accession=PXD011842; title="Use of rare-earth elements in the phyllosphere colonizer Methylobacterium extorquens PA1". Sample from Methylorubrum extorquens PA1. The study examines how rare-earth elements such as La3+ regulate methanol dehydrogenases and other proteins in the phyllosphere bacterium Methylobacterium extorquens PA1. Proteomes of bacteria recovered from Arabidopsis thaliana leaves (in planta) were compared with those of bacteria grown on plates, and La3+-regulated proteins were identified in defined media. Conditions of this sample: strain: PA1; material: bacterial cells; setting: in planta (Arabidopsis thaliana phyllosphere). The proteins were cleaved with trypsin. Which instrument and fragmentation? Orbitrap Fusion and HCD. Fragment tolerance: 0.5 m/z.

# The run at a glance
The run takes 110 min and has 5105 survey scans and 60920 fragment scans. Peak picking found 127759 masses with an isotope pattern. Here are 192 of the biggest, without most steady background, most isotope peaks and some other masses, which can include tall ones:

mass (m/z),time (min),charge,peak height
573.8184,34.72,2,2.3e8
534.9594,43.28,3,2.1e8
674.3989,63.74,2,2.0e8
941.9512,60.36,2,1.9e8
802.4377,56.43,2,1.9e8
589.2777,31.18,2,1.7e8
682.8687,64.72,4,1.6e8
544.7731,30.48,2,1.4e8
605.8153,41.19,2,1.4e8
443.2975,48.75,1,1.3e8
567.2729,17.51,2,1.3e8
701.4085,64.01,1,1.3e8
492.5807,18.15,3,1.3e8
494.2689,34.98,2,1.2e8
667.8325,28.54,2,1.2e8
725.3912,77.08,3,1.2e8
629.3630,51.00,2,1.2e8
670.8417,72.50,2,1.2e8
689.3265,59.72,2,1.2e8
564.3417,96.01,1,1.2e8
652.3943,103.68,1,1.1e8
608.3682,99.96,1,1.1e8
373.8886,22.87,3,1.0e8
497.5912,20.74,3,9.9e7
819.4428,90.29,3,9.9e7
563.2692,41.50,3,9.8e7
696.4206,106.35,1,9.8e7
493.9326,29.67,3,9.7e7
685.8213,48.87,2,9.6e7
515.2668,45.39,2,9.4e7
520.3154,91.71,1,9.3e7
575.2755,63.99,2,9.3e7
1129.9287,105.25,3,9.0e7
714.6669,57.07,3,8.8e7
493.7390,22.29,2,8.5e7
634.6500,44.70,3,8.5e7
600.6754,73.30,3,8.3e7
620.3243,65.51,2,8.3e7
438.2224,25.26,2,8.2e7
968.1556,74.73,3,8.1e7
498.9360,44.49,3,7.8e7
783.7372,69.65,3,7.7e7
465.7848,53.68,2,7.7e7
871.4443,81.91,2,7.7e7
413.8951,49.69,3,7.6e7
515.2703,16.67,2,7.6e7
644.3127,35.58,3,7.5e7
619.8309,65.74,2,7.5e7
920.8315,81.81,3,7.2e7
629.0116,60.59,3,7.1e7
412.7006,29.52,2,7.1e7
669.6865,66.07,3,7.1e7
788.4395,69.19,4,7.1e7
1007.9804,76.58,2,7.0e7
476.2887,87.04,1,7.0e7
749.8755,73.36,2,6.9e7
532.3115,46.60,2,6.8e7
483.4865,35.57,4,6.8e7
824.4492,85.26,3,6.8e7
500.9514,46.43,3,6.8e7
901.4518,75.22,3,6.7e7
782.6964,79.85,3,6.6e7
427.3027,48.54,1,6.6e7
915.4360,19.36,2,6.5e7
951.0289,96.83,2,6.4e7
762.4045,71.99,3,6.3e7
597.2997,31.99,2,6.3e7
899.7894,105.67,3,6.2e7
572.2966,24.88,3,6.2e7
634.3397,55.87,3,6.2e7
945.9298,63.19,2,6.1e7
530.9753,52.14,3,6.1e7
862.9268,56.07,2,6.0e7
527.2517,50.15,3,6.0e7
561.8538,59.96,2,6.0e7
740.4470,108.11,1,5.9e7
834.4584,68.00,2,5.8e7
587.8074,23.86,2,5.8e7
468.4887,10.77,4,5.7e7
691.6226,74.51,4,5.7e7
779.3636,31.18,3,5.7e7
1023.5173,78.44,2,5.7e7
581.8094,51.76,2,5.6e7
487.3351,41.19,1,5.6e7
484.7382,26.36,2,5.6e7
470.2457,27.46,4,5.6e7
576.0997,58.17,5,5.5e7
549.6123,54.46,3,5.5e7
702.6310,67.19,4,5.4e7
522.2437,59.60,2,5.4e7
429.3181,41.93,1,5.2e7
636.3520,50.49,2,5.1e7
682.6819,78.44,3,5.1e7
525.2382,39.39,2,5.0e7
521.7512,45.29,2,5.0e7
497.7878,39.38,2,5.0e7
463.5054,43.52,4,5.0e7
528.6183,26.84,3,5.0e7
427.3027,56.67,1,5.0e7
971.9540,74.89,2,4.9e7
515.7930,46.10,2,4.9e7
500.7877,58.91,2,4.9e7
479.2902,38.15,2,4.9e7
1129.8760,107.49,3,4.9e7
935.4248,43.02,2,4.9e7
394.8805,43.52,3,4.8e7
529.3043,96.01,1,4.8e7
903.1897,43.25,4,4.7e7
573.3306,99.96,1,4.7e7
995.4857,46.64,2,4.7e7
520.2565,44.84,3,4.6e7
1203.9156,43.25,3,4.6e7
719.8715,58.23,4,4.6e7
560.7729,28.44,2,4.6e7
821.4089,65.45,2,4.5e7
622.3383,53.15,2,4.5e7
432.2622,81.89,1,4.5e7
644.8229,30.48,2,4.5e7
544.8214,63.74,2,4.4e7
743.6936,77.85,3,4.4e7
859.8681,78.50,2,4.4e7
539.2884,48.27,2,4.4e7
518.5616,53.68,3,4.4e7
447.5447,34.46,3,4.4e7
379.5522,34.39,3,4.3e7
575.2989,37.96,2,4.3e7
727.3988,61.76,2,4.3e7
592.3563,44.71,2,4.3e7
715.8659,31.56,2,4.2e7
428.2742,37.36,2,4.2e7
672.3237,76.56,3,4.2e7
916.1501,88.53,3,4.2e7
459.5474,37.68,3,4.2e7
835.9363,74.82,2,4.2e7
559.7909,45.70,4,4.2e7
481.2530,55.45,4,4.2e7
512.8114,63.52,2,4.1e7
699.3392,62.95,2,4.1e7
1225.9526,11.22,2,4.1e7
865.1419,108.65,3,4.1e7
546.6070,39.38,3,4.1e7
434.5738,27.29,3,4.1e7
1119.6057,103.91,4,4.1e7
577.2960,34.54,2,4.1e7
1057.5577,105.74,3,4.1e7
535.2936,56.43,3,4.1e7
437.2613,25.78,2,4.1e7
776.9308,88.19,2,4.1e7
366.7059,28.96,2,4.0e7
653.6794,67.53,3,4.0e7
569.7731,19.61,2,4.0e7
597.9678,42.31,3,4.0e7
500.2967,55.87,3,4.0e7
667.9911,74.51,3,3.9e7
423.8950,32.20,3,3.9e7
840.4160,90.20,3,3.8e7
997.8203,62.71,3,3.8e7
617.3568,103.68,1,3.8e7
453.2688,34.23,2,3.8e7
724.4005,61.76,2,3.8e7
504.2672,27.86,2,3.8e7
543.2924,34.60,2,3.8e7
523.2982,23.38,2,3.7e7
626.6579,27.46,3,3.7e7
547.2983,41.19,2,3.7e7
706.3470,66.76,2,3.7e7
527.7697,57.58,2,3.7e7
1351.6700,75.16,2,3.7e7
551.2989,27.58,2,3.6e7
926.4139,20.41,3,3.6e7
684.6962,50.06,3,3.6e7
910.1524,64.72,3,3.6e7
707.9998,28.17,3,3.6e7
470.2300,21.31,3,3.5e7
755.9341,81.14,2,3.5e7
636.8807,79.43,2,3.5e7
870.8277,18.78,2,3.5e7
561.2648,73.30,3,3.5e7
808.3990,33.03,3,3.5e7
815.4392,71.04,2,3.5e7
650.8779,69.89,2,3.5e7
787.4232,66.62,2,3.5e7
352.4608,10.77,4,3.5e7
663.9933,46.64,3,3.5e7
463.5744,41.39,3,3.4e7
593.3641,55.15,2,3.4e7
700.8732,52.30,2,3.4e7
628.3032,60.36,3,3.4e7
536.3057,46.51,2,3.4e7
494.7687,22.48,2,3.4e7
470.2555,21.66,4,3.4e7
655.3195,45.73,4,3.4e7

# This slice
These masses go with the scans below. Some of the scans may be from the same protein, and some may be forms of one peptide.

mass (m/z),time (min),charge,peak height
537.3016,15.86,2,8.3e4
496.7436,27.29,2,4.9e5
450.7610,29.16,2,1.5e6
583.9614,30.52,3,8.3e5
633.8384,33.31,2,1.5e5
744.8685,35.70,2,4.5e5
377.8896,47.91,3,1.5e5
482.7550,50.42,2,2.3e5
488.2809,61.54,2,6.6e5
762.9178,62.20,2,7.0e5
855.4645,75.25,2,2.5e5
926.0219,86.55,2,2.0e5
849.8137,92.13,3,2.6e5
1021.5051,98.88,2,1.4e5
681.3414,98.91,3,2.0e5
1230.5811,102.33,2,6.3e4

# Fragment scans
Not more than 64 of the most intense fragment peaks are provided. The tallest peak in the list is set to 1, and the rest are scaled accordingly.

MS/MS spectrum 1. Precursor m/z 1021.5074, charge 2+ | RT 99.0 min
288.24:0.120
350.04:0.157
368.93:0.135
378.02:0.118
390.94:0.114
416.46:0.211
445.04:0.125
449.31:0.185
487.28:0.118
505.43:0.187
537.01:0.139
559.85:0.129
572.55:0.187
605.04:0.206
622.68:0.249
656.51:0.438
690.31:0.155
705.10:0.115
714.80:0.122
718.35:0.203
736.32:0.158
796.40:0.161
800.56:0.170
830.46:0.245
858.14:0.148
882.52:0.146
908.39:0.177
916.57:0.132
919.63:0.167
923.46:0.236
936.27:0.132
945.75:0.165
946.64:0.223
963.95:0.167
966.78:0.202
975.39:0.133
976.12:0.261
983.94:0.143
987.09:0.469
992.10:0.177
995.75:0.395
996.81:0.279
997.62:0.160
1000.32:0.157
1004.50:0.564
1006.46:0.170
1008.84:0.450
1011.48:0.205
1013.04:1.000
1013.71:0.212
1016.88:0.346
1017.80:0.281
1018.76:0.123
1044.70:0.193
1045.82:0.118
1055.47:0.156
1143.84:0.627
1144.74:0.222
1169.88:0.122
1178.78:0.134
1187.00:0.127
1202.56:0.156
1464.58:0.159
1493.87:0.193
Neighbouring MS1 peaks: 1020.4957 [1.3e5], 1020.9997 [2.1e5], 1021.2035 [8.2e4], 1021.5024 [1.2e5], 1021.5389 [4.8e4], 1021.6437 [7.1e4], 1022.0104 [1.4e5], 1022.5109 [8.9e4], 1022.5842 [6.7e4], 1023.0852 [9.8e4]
Fragment matches: 288.24 [y2]; 416.46 [y3]; 487.28 [y4]; 572.55 [y10^2+]; 718.35 [b7-18]; 736.32 [b7]; 830.46 [y7]; 882.52 [y16^2+ or b8-17]; 945.75 [y8]; 1044.70 [y9]; 1045.82 [y9 13C]; 1143.84 [y10]; 1144.74 [y10 13C]
Suggested sequence: YDTGLDAYVVDITEAQLR
Assignment confidence: 0.99

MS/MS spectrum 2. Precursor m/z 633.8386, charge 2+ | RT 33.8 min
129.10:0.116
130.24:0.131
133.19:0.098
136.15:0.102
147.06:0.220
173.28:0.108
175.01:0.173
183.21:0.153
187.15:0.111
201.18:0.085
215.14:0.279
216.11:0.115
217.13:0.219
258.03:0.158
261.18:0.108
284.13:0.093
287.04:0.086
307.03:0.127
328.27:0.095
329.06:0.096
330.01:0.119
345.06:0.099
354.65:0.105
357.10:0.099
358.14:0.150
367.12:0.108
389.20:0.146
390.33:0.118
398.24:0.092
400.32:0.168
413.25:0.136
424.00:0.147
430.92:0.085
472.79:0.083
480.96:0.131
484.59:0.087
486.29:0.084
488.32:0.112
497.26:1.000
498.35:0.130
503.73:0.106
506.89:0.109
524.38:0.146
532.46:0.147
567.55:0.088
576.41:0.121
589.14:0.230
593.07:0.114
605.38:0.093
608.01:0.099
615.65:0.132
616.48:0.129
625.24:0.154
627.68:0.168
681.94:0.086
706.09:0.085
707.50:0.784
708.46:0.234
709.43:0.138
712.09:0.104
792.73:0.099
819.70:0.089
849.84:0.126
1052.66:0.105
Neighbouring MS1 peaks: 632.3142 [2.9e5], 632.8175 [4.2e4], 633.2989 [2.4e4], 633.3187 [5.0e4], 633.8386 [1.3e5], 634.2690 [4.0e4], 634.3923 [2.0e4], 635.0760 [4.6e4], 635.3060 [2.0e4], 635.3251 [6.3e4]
Fragment matches: 175.01 [y1]; 187.15 [a2]; 215.14 [b2]; 284.13 [b3-18]; 400.32 [y3]; 413.25 [b4-18]; 497.26 [y4]; 498.35 [y4 13C]; 707.50 [y6]; 708.46 [y6 13C]; 1052.66 [y9]
Suggested sequence: LTSEEPIPPQR
Assignment confidence: 0.99

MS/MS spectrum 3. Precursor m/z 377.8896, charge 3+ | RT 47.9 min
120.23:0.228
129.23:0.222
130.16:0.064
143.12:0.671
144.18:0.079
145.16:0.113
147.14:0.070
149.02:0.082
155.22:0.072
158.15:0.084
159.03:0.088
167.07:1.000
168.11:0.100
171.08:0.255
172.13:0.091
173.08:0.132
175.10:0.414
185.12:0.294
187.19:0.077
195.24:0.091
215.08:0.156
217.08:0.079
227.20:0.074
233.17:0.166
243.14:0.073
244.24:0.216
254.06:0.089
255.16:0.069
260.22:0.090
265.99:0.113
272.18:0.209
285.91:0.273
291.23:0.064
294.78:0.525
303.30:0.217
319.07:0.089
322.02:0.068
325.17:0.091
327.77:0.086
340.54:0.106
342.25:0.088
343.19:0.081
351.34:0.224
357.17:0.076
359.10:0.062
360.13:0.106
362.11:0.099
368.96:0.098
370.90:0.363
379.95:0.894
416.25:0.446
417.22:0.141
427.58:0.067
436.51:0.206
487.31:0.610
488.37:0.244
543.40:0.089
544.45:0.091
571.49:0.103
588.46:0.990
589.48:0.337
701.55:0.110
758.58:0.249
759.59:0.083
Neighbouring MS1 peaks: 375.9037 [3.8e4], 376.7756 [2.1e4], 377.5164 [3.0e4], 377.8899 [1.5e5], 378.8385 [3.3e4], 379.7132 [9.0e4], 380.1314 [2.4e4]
Fragment matches: 158.15 [y1-17]; 175.10 [y1]; 233.17 [a2]; 243.14 [b2-18]; 294.78 [y5^2+]; 303.30 [y2]; 351.34 [y6^2+]; 379.95 [y7^2+]; 416.25 [y3]; 417.22 [y3 13C]; 436.51 [y8^2+]; 487.31 [y4]; 488.37 [y4 13C]; 544.45 [b5]; 588.46 [y5]; 589.48 [y5 13C]; 701.55 [y6]; 758.58 [y7]; 759.59 [y7 13C]
Suggested sequence: EMLGLTALKR
Assignment confidence: 0.99

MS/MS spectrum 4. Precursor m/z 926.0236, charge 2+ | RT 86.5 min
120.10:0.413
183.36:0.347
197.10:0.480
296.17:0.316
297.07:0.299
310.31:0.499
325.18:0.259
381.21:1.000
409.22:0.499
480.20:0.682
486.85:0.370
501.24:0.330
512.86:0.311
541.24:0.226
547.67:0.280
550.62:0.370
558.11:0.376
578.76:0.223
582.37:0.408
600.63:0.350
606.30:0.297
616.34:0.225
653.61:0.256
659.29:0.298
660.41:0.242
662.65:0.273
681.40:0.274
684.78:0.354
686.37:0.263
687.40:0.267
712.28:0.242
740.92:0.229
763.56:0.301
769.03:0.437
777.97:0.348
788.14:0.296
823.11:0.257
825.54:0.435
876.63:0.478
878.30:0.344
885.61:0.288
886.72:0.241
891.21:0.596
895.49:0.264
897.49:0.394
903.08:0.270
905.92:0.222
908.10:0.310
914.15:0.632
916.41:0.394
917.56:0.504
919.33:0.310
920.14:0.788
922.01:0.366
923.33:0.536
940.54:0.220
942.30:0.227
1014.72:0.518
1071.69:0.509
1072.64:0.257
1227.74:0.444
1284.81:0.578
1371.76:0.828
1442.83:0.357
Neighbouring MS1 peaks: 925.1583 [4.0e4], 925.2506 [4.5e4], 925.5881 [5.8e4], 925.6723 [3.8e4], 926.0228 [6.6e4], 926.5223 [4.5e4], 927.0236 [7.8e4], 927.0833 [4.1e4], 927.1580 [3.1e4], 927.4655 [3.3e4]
Fragment matches: 197.10 [b2]; 296.17 [b3]; 409.22 [b4]; 480.20 [b5]; 501.24 [y5]; 606.30 [b7-18]; 653.61 [a8]; 681.40 [b8]; 686.37 [y15^2+]; 876.63 [y19^2+ or b11-18]; 940.54 [y9-17]; 1014.72 [y10]; 1071.69 [y11]; 1072.64 [y11 13C]; 1227.74 [y13]; 1284.81 [y14]; 1371.76 [y15]; 1442.83 [y16]
Suggested sequence: VPVIASGGVGGLDDLVAGVR
Assignment confidence: 0.98

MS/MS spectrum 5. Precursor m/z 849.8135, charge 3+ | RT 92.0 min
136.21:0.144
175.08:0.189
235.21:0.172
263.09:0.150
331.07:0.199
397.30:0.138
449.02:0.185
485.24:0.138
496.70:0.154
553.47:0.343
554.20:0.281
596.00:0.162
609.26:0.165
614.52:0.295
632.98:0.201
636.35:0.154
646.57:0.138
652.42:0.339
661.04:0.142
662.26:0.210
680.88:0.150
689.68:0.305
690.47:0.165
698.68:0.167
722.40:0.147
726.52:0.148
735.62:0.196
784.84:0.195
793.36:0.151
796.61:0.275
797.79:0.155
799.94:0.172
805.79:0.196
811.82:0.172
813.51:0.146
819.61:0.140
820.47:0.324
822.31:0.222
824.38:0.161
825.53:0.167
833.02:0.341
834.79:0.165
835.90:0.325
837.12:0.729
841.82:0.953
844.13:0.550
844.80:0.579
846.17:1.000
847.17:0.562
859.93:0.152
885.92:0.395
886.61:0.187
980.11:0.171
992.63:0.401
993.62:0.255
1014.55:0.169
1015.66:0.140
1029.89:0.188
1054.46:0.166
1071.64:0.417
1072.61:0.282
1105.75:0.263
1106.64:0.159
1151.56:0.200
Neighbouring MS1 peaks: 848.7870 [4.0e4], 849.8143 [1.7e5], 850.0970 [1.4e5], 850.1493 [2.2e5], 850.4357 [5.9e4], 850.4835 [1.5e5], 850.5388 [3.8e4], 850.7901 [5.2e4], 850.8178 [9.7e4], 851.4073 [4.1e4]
Relative to scan 4, the neutral mass is about 696.39 Da heavier. Recurring here: that scan's y10 and y11. Shifted by that mass: scan 4's b3 to 992.63 (b10 here), b4 to 1105.75 (b11 here).
Fragment matches: 175.08 [y1]; 553.47 [b11^2+]; 614.52 [y6]; 661.04 [b14^2+]; 689.68 [b15^2+]; 844.13 [precursor-18^3+]; 992.63 [b10]; 993.62 [b10 13C]; 1014.55 [y10]; 1071.64 [y11]; 1072.61 [y11 13C]; 1105.75 [b11]; 1106.64 [b11 13C]
Suggested sequence: AIADAVRVPVIASGGVGGLDDLVAGVR
Assignment confidence: 0.90

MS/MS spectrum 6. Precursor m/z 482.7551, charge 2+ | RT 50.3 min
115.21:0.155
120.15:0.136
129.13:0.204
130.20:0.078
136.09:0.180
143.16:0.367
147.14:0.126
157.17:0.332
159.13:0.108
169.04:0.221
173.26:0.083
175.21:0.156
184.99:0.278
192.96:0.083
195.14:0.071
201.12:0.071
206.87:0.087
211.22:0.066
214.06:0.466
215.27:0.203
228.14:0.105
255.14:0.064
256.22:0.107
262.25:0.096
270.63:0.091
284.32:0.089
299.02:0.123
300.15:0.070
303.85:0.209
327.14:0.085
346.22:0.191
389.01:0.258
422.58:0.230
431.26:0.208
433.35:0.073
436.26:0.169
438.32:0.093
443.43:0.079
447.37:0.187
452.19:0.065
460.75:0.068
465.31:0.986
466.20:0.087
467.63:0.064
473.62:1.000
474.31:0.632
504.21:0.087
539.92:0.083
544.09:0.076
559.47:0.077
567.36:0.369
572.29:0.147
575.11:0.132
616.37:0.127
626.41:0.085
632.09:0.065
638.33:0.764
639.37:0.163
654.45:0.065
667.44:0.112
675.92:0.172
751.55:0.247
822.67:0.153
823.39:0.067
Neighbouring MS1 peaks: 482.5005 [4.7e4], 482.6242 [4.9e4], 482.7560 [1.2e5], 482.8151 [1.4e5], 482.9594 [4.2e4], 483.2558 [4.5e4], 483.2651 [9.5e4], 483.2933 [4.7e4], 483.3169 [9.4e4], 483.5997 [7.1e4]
Fragment matches: 115.21 [a2]; 120.15 [F immonium]; 143.16 [b2]; 157.17 [y1-18]; 175.21 [y1]; 214.06 [b3]; 284.32 [y4^2+]; 327.14 [b4]; 436.26 [y3]; 447.37 [y8^2+]; 473.62 [precursor-18^2+]; 567.36 [y4]; 638.33 [y5]; 639.37 [y5 13C]; 751.55 [y6]
Suggested sequence: AAALAMFNR
Assignment confidence: 0.99

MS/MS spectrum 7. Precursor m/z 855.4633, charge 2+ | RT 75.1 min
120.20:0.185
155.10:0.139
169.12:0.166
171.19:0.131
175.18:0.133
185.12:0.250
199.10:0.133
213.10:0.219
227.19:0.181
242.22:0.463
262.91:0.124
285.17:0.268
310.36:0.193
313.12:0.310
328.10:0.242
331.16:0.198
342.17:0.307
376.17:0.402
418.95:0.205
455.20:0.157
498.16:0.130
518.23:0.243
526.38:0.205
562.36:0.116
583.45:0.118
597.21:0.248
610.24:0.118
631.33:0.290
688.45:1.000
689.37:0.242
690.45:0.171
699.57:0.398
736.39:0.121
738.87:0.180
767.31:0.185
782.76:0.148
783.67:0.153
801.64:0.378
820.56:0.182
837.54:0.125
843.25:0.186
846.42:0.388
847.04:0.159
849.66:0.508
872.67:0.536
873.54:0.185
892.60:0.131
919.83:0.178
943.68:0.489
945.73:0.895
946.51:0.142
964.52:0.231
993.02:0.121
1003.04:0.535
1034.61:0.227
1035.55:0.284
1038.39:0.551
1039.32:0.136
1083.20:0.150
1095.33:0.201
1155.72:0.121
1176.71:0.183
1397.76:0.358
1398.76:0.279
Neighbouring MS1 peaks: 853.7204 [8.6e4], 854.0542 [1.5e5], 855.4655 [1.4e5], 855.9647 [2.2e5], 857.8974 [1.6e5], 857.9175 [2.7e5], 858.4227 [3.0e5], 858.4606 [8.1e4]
Fragment matches: 175.18 [y1]; 242.22 [b3]; 285.17 [a4 or y2-18]; 313.12 [b4]; 518.23 [y4]; 631.33 [y5]; 688.45 [y6]; 689.37 [y6 13C]; 699.57 [y13^2+]; 767.31 [b8]; 801.64 [y7]; 846.42 [precursor-18^2+]; 872.67 [y8]; 873.54 [y8 13C]; 943.68 [y9]; 1397.76 [y13]; 1398.76 [y13 13C]
Suggested sequence: AGLAPEDLAAIGITNQR
Assignment confidence: 0.99

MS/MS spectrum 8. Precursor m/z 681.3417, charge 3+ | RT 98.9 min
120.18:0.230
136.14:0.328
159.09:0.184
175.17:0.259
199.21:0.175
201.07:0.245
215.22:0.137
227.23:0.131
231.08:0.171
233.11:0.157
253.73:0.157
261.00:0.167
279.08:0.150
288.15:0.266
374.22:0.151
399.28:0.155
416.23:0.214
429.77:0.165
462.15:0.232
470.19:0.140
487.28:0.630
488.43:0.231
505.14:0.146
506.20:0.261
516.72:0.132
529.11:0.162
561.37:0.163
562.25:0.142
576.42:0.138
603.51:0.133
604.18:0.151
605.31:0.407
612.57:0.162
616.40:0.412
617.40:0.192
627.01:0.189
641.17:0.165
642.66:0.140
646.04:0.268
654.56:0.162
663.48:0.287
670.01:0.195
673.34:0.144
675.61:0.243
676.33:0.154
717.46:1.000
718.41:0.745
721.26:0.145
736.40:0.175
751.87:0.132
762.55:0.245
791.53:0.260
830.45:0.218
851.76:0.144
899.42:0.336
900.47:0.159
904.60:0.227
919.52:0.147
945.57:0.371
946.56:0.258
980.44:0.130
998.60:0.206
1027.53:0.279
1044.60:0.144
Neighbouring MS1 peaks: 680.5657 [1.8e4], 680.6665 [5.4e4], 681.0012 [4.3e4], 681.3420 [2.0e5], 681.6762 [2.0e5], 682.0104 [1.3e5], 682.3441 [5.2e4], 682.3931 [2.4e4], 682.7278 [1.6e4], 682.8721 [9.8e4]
The same neutral mass as scan 1, at another charge and at about the same time. Shared peaks include scan 1's b7, y2, y3, y4, y7, y8 and y9.
Fragment matches: 136.14 [Y immonium]; 175.17 [y1]; 279.08 [b2]; 288.15 [y2]; 399.28 [y3-17]; 416.23 [y3]; 487.28 [y4]; 488.43 [y4 13C]; 616.40 [y5]; 617.40 [y5 13C]; 663.48 [b12^2+]; 675.61 [precursor-18^3+]; 717.46 [y6]; 736.40 [b7]; 830.45 [y7]; 899.42 [b8]; 900.47 [b8 13C]; 945.57 [y8]; 946.56 [y8 13C]; 980.44 [b9-18]; 998.60 [b9]; 1044.60 [y9]
Suggested sequence: YDTGLDAYVVDITEAQLR
Assignment confidence: 0.99

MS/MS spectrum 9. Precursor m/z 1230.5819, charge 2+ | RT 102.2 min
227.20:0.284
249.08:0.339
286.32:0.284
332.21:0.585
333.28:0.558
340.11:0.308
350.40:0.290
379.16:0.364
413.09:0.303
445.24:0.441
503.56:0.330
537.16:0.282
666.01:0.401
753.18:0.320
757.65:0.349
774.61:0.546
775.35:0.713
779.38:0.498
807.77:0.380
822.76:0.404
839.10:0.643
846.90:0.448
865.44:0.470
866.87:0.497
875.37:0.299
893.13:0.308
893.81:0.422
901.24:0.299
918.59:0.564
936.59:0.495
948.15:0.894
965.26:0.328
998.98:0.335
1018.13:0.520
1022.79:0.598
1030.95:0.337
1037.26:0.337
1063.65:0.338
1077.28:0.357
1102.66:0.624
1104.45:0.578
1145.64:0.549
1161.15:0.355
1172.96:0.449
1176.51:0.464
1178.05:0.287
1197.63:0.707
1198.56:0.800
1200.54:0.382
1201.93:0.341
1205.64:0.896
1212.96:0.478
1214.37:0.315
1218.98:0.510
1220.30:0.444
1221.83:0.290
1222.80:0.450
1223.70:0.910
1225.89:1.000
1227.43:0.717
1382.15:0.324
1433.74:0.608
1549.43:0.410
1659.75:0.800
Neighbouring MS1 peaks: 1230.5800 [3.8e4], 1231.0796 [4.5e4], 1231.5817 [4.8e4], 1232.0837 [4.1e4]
Fragment matches: nothing assigned
Suggested sequence: no confident match

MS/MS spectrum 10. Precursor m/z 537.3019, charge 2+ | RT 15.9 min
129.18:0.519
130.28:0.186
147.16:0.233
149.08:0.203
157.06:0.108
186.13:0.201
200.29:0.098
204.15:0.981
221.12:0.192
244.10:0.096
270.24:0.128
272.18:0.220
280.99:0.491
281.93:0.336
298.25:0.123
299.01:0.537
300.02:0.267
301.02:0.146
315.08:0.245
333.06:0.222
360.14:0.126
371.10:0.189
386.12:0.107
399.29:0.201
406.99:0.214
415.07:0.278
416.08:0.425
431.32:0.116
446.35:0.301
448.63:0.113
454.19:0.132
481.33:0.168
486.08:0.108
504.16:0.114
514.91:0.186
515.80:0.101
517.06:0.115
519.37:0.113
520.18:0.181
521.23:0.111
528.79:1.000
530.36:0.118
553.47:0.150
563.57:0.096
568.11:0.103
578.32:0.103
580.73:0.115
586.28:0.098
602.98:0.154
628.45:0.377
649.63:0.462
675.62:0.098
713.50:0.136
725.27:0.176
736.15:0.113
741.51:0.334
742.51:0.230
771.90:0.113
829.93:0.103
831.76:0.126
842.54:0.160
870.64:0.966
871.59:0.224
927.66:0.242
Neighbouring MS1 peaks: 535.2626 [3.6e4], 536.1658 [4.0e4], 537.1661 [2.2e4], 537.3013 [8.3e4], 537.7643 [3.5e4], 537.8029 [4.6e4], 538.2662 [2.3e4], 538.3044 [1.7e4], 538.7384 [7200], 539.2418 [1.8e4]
Fragment matches: 129.18 [a1 or y1-18]; 147.16 [y1]; 204.15 [y2]; 270.24 [b2]; 399.29 [b3]; 446.35 [y4]; 528.79 [precursor-18^2+]; 628.45 [b5]; 741.51 [b6]; 870.64 [b7]; 871.59 [b7 13C]; 927.66 [b8]
Suggested sequence: RLETQLEGK
Assignment confidence: 0.99

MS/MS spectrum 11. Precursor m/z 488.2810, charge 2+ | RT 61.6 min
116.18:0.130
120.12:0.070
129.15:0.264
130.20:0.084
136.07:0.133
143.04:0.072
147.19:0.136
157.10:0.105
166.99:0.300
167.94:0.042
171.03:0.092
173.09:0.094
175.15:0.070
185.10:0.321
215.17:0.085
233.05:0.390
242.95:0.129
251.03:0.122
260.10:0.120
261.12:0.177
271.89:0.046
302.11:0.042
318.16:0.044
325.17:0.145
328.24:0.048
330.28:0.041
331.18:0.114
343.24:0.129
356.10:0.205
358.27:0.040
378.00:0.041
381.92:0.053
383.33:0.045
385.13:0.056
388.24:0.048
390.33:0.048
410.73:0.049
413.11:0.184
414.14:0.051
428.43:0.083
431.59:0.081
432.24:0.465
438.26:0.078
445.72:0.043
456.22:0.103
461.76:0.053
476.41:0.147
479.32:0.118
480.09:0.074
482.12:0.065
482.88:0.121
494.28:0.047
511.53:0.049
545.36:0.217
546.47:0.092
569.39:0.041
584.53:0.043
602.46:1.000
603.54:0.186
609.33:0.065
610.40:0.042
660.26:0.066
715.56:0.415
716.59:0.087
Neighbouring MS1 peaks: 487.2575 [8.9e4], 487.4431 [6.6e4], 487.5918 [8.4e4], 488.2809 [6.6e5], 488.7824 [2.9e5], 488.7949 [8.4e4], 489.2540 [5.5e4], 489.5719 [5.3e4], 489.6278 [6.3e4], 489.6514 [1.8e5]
Compared with scan 3, this peptide measures about 156.10 Da lighter. Shifted by that mass: scan 3's y2 to 147.19 (y1 here), y3 to 260.10 (y2 here), y4 to 331.18 (y3 here), y5 to 432.24 (y4 here), y6 to 545.36 (y5 here).
Fragment matches: 129.15 [y1-18]; 147.19 [y1]; 233.05 [a2]; 242.95 [b2-18]; 260.10 [y2]; 261.12 [b2]; 331.18 [y3]; 356.10 [b3-18]; 413.11 [b4-18]; 414.14 [b4-18 13C]; 432.24 [y4]; 479.32 [precursor-18^2+]; 545.36 [y5]; 546.47 [y5 13C]; 584.53 [y6-18]; 602.46 [y6]; 603.54 [y6 13C]; 715.56 [y7]; 716.59 [y7 13C]
Suggested sequence: EMLGLTALK
Assignment confidence: 0.99

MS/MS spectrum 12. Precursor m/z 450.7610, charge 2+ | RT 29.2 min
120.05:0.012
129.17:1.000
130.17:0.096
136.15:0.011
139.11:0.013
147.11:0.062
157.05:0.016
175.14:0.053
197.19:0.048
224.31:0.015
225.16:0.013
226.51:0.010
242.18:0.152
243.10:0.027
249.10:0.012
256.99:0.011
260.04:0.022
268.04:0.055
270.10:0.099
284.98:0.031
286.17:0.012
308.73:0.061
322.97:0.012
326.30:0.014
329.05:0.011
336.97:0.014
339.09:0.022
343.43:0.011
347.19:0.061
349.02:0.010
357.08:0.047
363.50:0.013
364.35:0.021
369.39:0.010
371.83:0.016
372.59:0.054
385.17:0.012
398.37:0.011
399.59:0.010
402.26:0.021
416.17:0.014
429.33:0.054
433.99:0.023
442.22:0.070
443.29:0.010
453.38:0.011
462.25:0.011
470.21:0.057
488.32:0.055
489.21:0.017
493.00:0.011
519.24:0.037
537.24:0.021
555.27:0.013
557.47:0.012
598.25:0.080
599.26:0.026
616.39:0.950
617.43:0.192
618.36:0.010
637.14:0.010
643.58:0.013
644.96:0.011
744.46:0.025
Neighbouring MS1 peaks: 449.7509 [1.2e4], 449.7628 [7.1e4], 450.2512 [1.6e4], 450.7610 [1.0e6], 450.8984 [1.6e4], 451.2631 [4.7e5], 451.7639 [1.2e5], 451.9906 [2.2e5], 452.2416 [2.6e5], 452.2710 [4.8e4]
Fragment matches: 175.14 [y1]; 268.04 [b2-17]; 308.73 [y5^2+]; 347.19 [y3]; 537.24 [b4-17]; 598.25 [y5-18]; 616.39 [y5]; 617.43 [y5 13C]
Suggested sequence: QRRIDGR
Assignment confidence: 0.30

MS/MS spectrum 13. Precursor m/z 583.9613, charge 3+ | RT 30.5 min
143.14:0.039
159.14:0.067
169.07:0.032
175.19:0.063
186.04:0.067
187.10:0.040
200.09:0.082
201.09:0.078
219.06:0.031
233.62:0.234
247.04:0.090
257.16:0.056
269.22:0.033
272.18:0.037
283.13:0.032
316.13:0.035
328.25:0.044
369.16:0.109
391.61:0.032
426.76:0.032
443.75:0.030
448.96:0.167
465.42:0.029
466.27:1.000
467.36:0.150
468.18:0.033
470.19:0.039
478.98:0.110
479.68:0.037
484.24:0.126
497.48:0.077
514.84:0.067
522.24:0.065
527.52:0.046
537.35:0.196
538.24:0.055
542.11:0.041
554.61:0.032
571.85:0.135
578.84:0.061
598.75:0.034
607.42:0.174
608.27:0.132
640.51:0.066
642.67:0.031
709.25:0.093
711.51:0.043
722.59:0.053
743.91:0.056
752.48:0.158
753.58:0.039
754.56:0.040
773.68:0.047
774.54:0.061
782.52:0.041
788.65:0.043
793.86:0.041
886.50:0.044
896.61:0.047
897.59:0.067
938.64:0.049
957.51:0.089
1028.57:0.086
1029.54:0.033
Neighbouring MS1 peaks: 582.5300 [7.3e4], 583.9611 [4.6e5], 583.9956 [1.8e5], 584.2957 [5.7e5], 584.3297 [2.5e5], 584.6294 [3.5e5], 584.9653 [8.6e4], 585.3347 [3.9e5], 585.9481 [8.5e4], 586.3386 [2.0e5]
Fragment matches: 175.19 [y1]; 219.06 [a2]; 233.62 [y4^2+]; 247.04 [b2]; 272.18 [y2]; 316.13 [a3]; 369.16 [y3]; 443.75 [b8^2+]; 466.27 [y4]; 467.36 [y4 13C]; 478.98 [b9^2+]; 514.84 [b10^2+]; 537.35 [y5]; 538.24 [y5 13C]; 571.85 [b11^2+]; 607.42 [b12^2+]; 752.48 [y15^2+]; 886.50 [b8]; 957.51 [b9]; 1028.57 [b10]; 1029.54 [b10 13C]
Suggested sequence: MDPVRSEAAANAAPPPR
Assignment confidence: 0.99

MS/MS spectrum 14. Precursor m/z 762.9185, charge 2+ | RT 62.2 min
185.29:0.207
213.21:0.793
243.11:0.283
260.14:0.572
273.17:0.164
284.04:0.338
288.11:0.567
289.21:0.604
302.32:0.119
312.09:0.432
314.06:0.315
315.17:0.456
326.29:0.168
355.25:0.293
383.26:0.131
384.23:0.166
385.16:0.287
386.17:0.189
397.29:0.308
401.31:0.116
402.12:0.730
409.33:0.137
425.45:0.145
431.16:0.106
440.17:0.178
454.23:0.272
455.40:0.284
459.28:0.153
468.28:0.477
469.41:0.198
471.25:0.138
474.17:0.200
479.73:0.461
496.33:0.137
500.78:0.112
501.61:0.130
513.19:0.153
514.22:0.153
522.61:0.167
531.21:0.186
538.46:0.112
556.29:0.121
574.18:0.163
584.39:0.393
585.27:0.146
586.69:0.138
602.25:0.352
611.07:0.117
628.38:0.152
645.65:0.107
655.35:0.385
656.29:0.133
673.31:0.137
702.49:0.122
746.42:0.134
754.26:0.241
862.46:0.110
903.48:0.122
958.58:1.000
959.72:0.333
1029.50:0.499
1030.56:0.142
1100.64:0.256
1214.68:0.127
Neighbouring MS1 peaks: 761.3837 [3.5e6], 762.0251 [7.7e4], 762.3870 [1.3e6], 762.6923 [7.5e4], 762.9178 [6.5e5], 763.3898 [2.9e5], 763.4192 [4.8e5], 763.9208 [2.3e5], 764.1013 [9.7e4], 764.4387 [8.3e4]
Fragment matches: 185.29 [a2]; 213.21 [b2]; 243.11 [y2-17]; 260.14 [y2]; 284.04 [a3]; 312.09 [b3]; 425.45 [b4]; 431.16 [y8^2+]; 459.28 [y4]; 479.73 [y9^2+]; 496.33 [b5]; 556.29 [y5-18]; 574.18 [y5]; 746.42 [y7]; 754.26 [precursor-18^2+]; 958.58 [y9]; 959.72 [y9 13C]; 1029.50 [y10]; 1030.56 [y10 13C]; 1100.64 [y11]
Suggested sequence: VLVLAAPDGDDAQLK
Assignment confidence: 0.99

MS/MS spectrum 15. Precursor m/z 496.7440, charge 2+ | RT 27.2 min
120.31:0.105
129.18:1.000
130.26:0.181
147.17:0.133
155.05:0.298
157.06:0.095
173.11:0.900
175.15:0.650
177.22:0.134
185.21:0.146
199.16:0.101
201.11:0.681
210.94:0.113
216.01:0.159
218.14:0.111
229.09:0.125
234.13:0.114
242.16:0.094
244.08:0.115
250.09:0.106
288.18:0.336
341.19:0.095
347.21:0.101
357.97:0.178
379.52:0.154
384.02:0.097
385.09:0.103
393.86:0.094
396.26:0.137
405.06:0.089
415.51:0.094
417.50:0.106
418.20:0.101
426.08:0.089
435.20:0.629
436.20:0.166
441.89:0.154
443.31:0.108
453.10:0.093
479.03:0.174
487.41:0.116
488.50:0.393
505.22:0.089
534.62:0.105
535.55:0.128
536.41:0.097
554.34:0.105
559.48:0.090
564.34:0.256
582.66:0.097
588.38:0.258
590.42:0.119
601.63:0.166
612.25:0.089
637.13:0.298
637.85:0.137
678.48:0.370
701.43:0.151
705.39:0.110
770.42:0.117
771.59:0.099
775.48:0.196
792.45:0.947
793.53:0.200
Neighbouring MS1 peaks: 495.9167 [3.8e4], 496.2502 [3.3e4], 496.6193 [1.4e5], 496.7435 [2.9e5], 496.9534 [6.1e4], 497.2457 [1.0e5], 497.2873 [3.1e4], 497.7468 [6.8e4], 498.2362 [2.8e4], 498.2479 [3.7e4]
Fragment matches: 173.11 [a2]; 175.15 [y1]; 201.11 [b2]; 288.18 [y2]; 435.20 [y3]; 436.20 [y3 13C]; 564.34 [y4]; 678.48 [y5]; 705.39 [b6]; 792.45 [y6]; 793.53 [y6 13C]
Suggested sequence: AENNEFIR
Assignment confidence: 0.95

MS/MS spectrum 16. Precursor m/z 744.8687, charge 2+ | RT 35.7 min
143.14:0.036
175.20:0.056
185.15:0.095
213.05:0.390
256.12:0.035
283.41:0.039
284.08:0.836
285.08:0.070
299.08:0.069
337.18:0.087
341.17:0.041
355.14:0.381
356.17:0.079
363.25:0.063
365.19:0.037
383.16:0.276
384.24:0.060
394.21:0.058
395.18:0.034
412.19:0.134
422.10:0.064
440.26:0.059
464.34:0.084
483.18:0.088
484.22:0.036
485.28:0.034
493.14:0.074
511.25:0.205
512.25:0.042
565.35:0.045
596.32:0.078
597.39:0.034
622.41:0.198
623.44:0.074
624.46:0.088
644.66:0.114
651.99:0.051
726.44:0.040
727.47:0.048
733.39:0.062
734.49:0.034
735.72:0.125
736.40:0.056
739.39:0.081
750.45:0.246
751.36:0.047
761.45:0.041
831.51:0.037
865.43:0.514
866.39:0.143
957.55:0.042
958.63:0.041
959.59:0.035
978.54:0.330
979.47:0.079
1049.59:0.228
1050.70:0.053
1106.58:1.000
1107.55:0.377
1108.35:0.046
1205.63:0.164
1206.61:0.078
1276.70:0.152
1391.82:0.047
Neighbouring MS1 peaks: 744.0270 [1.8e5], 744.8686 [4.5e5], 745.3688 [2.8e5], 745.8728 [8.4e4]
Fragment matches: 175.20 [y1]; 185.15 [a2]; 213.05 [b2]; 256.12 [a3]; 284.08 [b3]; 355.14 [a4]; 363.25 [y3]; 365.19 [b4-18]; 383.16 [b4]; 384.24 [b4 13C]; 412.19 [a5]; 422.10 [b5-18]; 440.26 [b5]; 464.34 [y4]; 483.18 [a6]; 493.14 [b6-18]; 511.25 [b6]; 512.25 [b6 13C]; 565.35 [y5]; 622.41 [y6]; 623.44 [y6 13C]; 624.46 [b7]; 733.39 [y7-17]; 734.49 [y7-17 13C]; 735.72 [precursor-18^2+]; 739.39 [b8]; 750.45 [y7]; 751.36 [y7 13C]; 865.43 [y8]; 866.39 [y8 13C]; 978.54 [y9]; 979.47 [y9 13C]; 1049.59 [y10]; 1050.70 [y10 13C]; 1106.58 [y11]; 1107.55 [y11 13C]; 1205.63 [y12]; 1206.61 [y12 13C]; 1276.70 [y13]; 1391.82 [y14]
Suggested sequence: PDAVGAIDQGTTSTR
Assignment confidence: 0.99

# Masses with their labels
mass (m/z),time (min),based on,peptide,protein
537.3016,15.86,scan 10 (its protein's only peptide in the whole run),RLETQLEGK,ATP synthase protein I (A0AAX3WAM7) (rests on one peptide)
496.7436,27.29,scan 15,AENNEFIR,Tetratricopeptide repeat protein (A0AAX3WFA1)
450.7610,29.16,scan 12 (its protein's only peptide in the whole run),QRRIDGR (only a guess),"Uncharacterized protein (A0A1S1NI12), if the peptide is right (rests on one peptide)"
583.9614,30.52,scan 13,MDPVRSEAAANAAPPPR,Photosystem reaction center subunit H (A0A1S1P0L8)
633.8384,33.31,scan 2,LTSEEPIPPQR,DUF4174 domain-containing protein (A0AAX3WLJ3)
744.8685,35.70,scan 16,PDAVGAIDQGTTSTR,glpK
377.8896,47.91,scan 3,EMLGLTALKR,Tetratricopeptide repeat protein (A0AAX3WFA1)
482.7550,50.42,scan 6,AAALAMFNR,vapC
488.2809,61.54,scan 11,EMLGLTALK,Tetratricopeptide repeat protein (A0AAX3WFA1)
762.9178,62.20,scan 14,VLVLAAPDGDDAQLK,DUF4174 domain-containing protein (A0AAX3WLJ3)
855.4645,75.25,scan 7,AGLAPEDLAAIGITNQR,glpK
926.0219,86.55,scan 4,VPVIASGGVGGLDDLVAGVR,hisF
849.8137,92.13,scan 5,AIADAVRVPVIASGGVGGLDDLVAGVR,hisF
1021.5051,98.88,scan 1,YDTGLDAYVVDITEAQLR,Photosystem reaction center subunit H (A0A1S1P0L8)
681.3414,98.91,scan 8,YDTGLDAYVVDITEAQLR,Photosystem reaction center subunit H (A0A1S1P0L8)
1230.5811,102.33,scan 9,not assigned,-

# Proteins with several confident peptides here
- Scans 1, 8 and 13: 2 peptides of Photosystem reaction center subunit H (BK022_11530, A0A1S1P0L8, Methylorubrum extorquens). These scans cover residues 1-17 and 80-97 of its 131 residues.
- Scans 2 and 14: 2 peptides of DUF4174 domain-containing protein (KEC54_12685, A0AAX3WLJ3, Methylorubrum extorquens). These scans cover residues 36-50 and 107-117 of its 135 residues.
- Scans 3, 11 and 15: 3 peptides of Tetratricopeptide repeat protein (KEC54_22720, A0AAX3WFA1, Methylorubrum extorquens). These scans cover residues 2-9 and 171-180 of its 236 residues.
- Scans 4 and 5: 2 peptides of Imidazole glycerol phosphate synthase subunit HisF (hisF, A9W5U0, Methylorubrum extorquens). These scans cover residues 194-220 of its 258 residues.
- Scans 7 and 16: 2 peptides of Glycerol kinase (glpK, A9W8T7, Methylorubrum extorquens). These scans cover residues 2-16 and 66-82 of its 501 residues.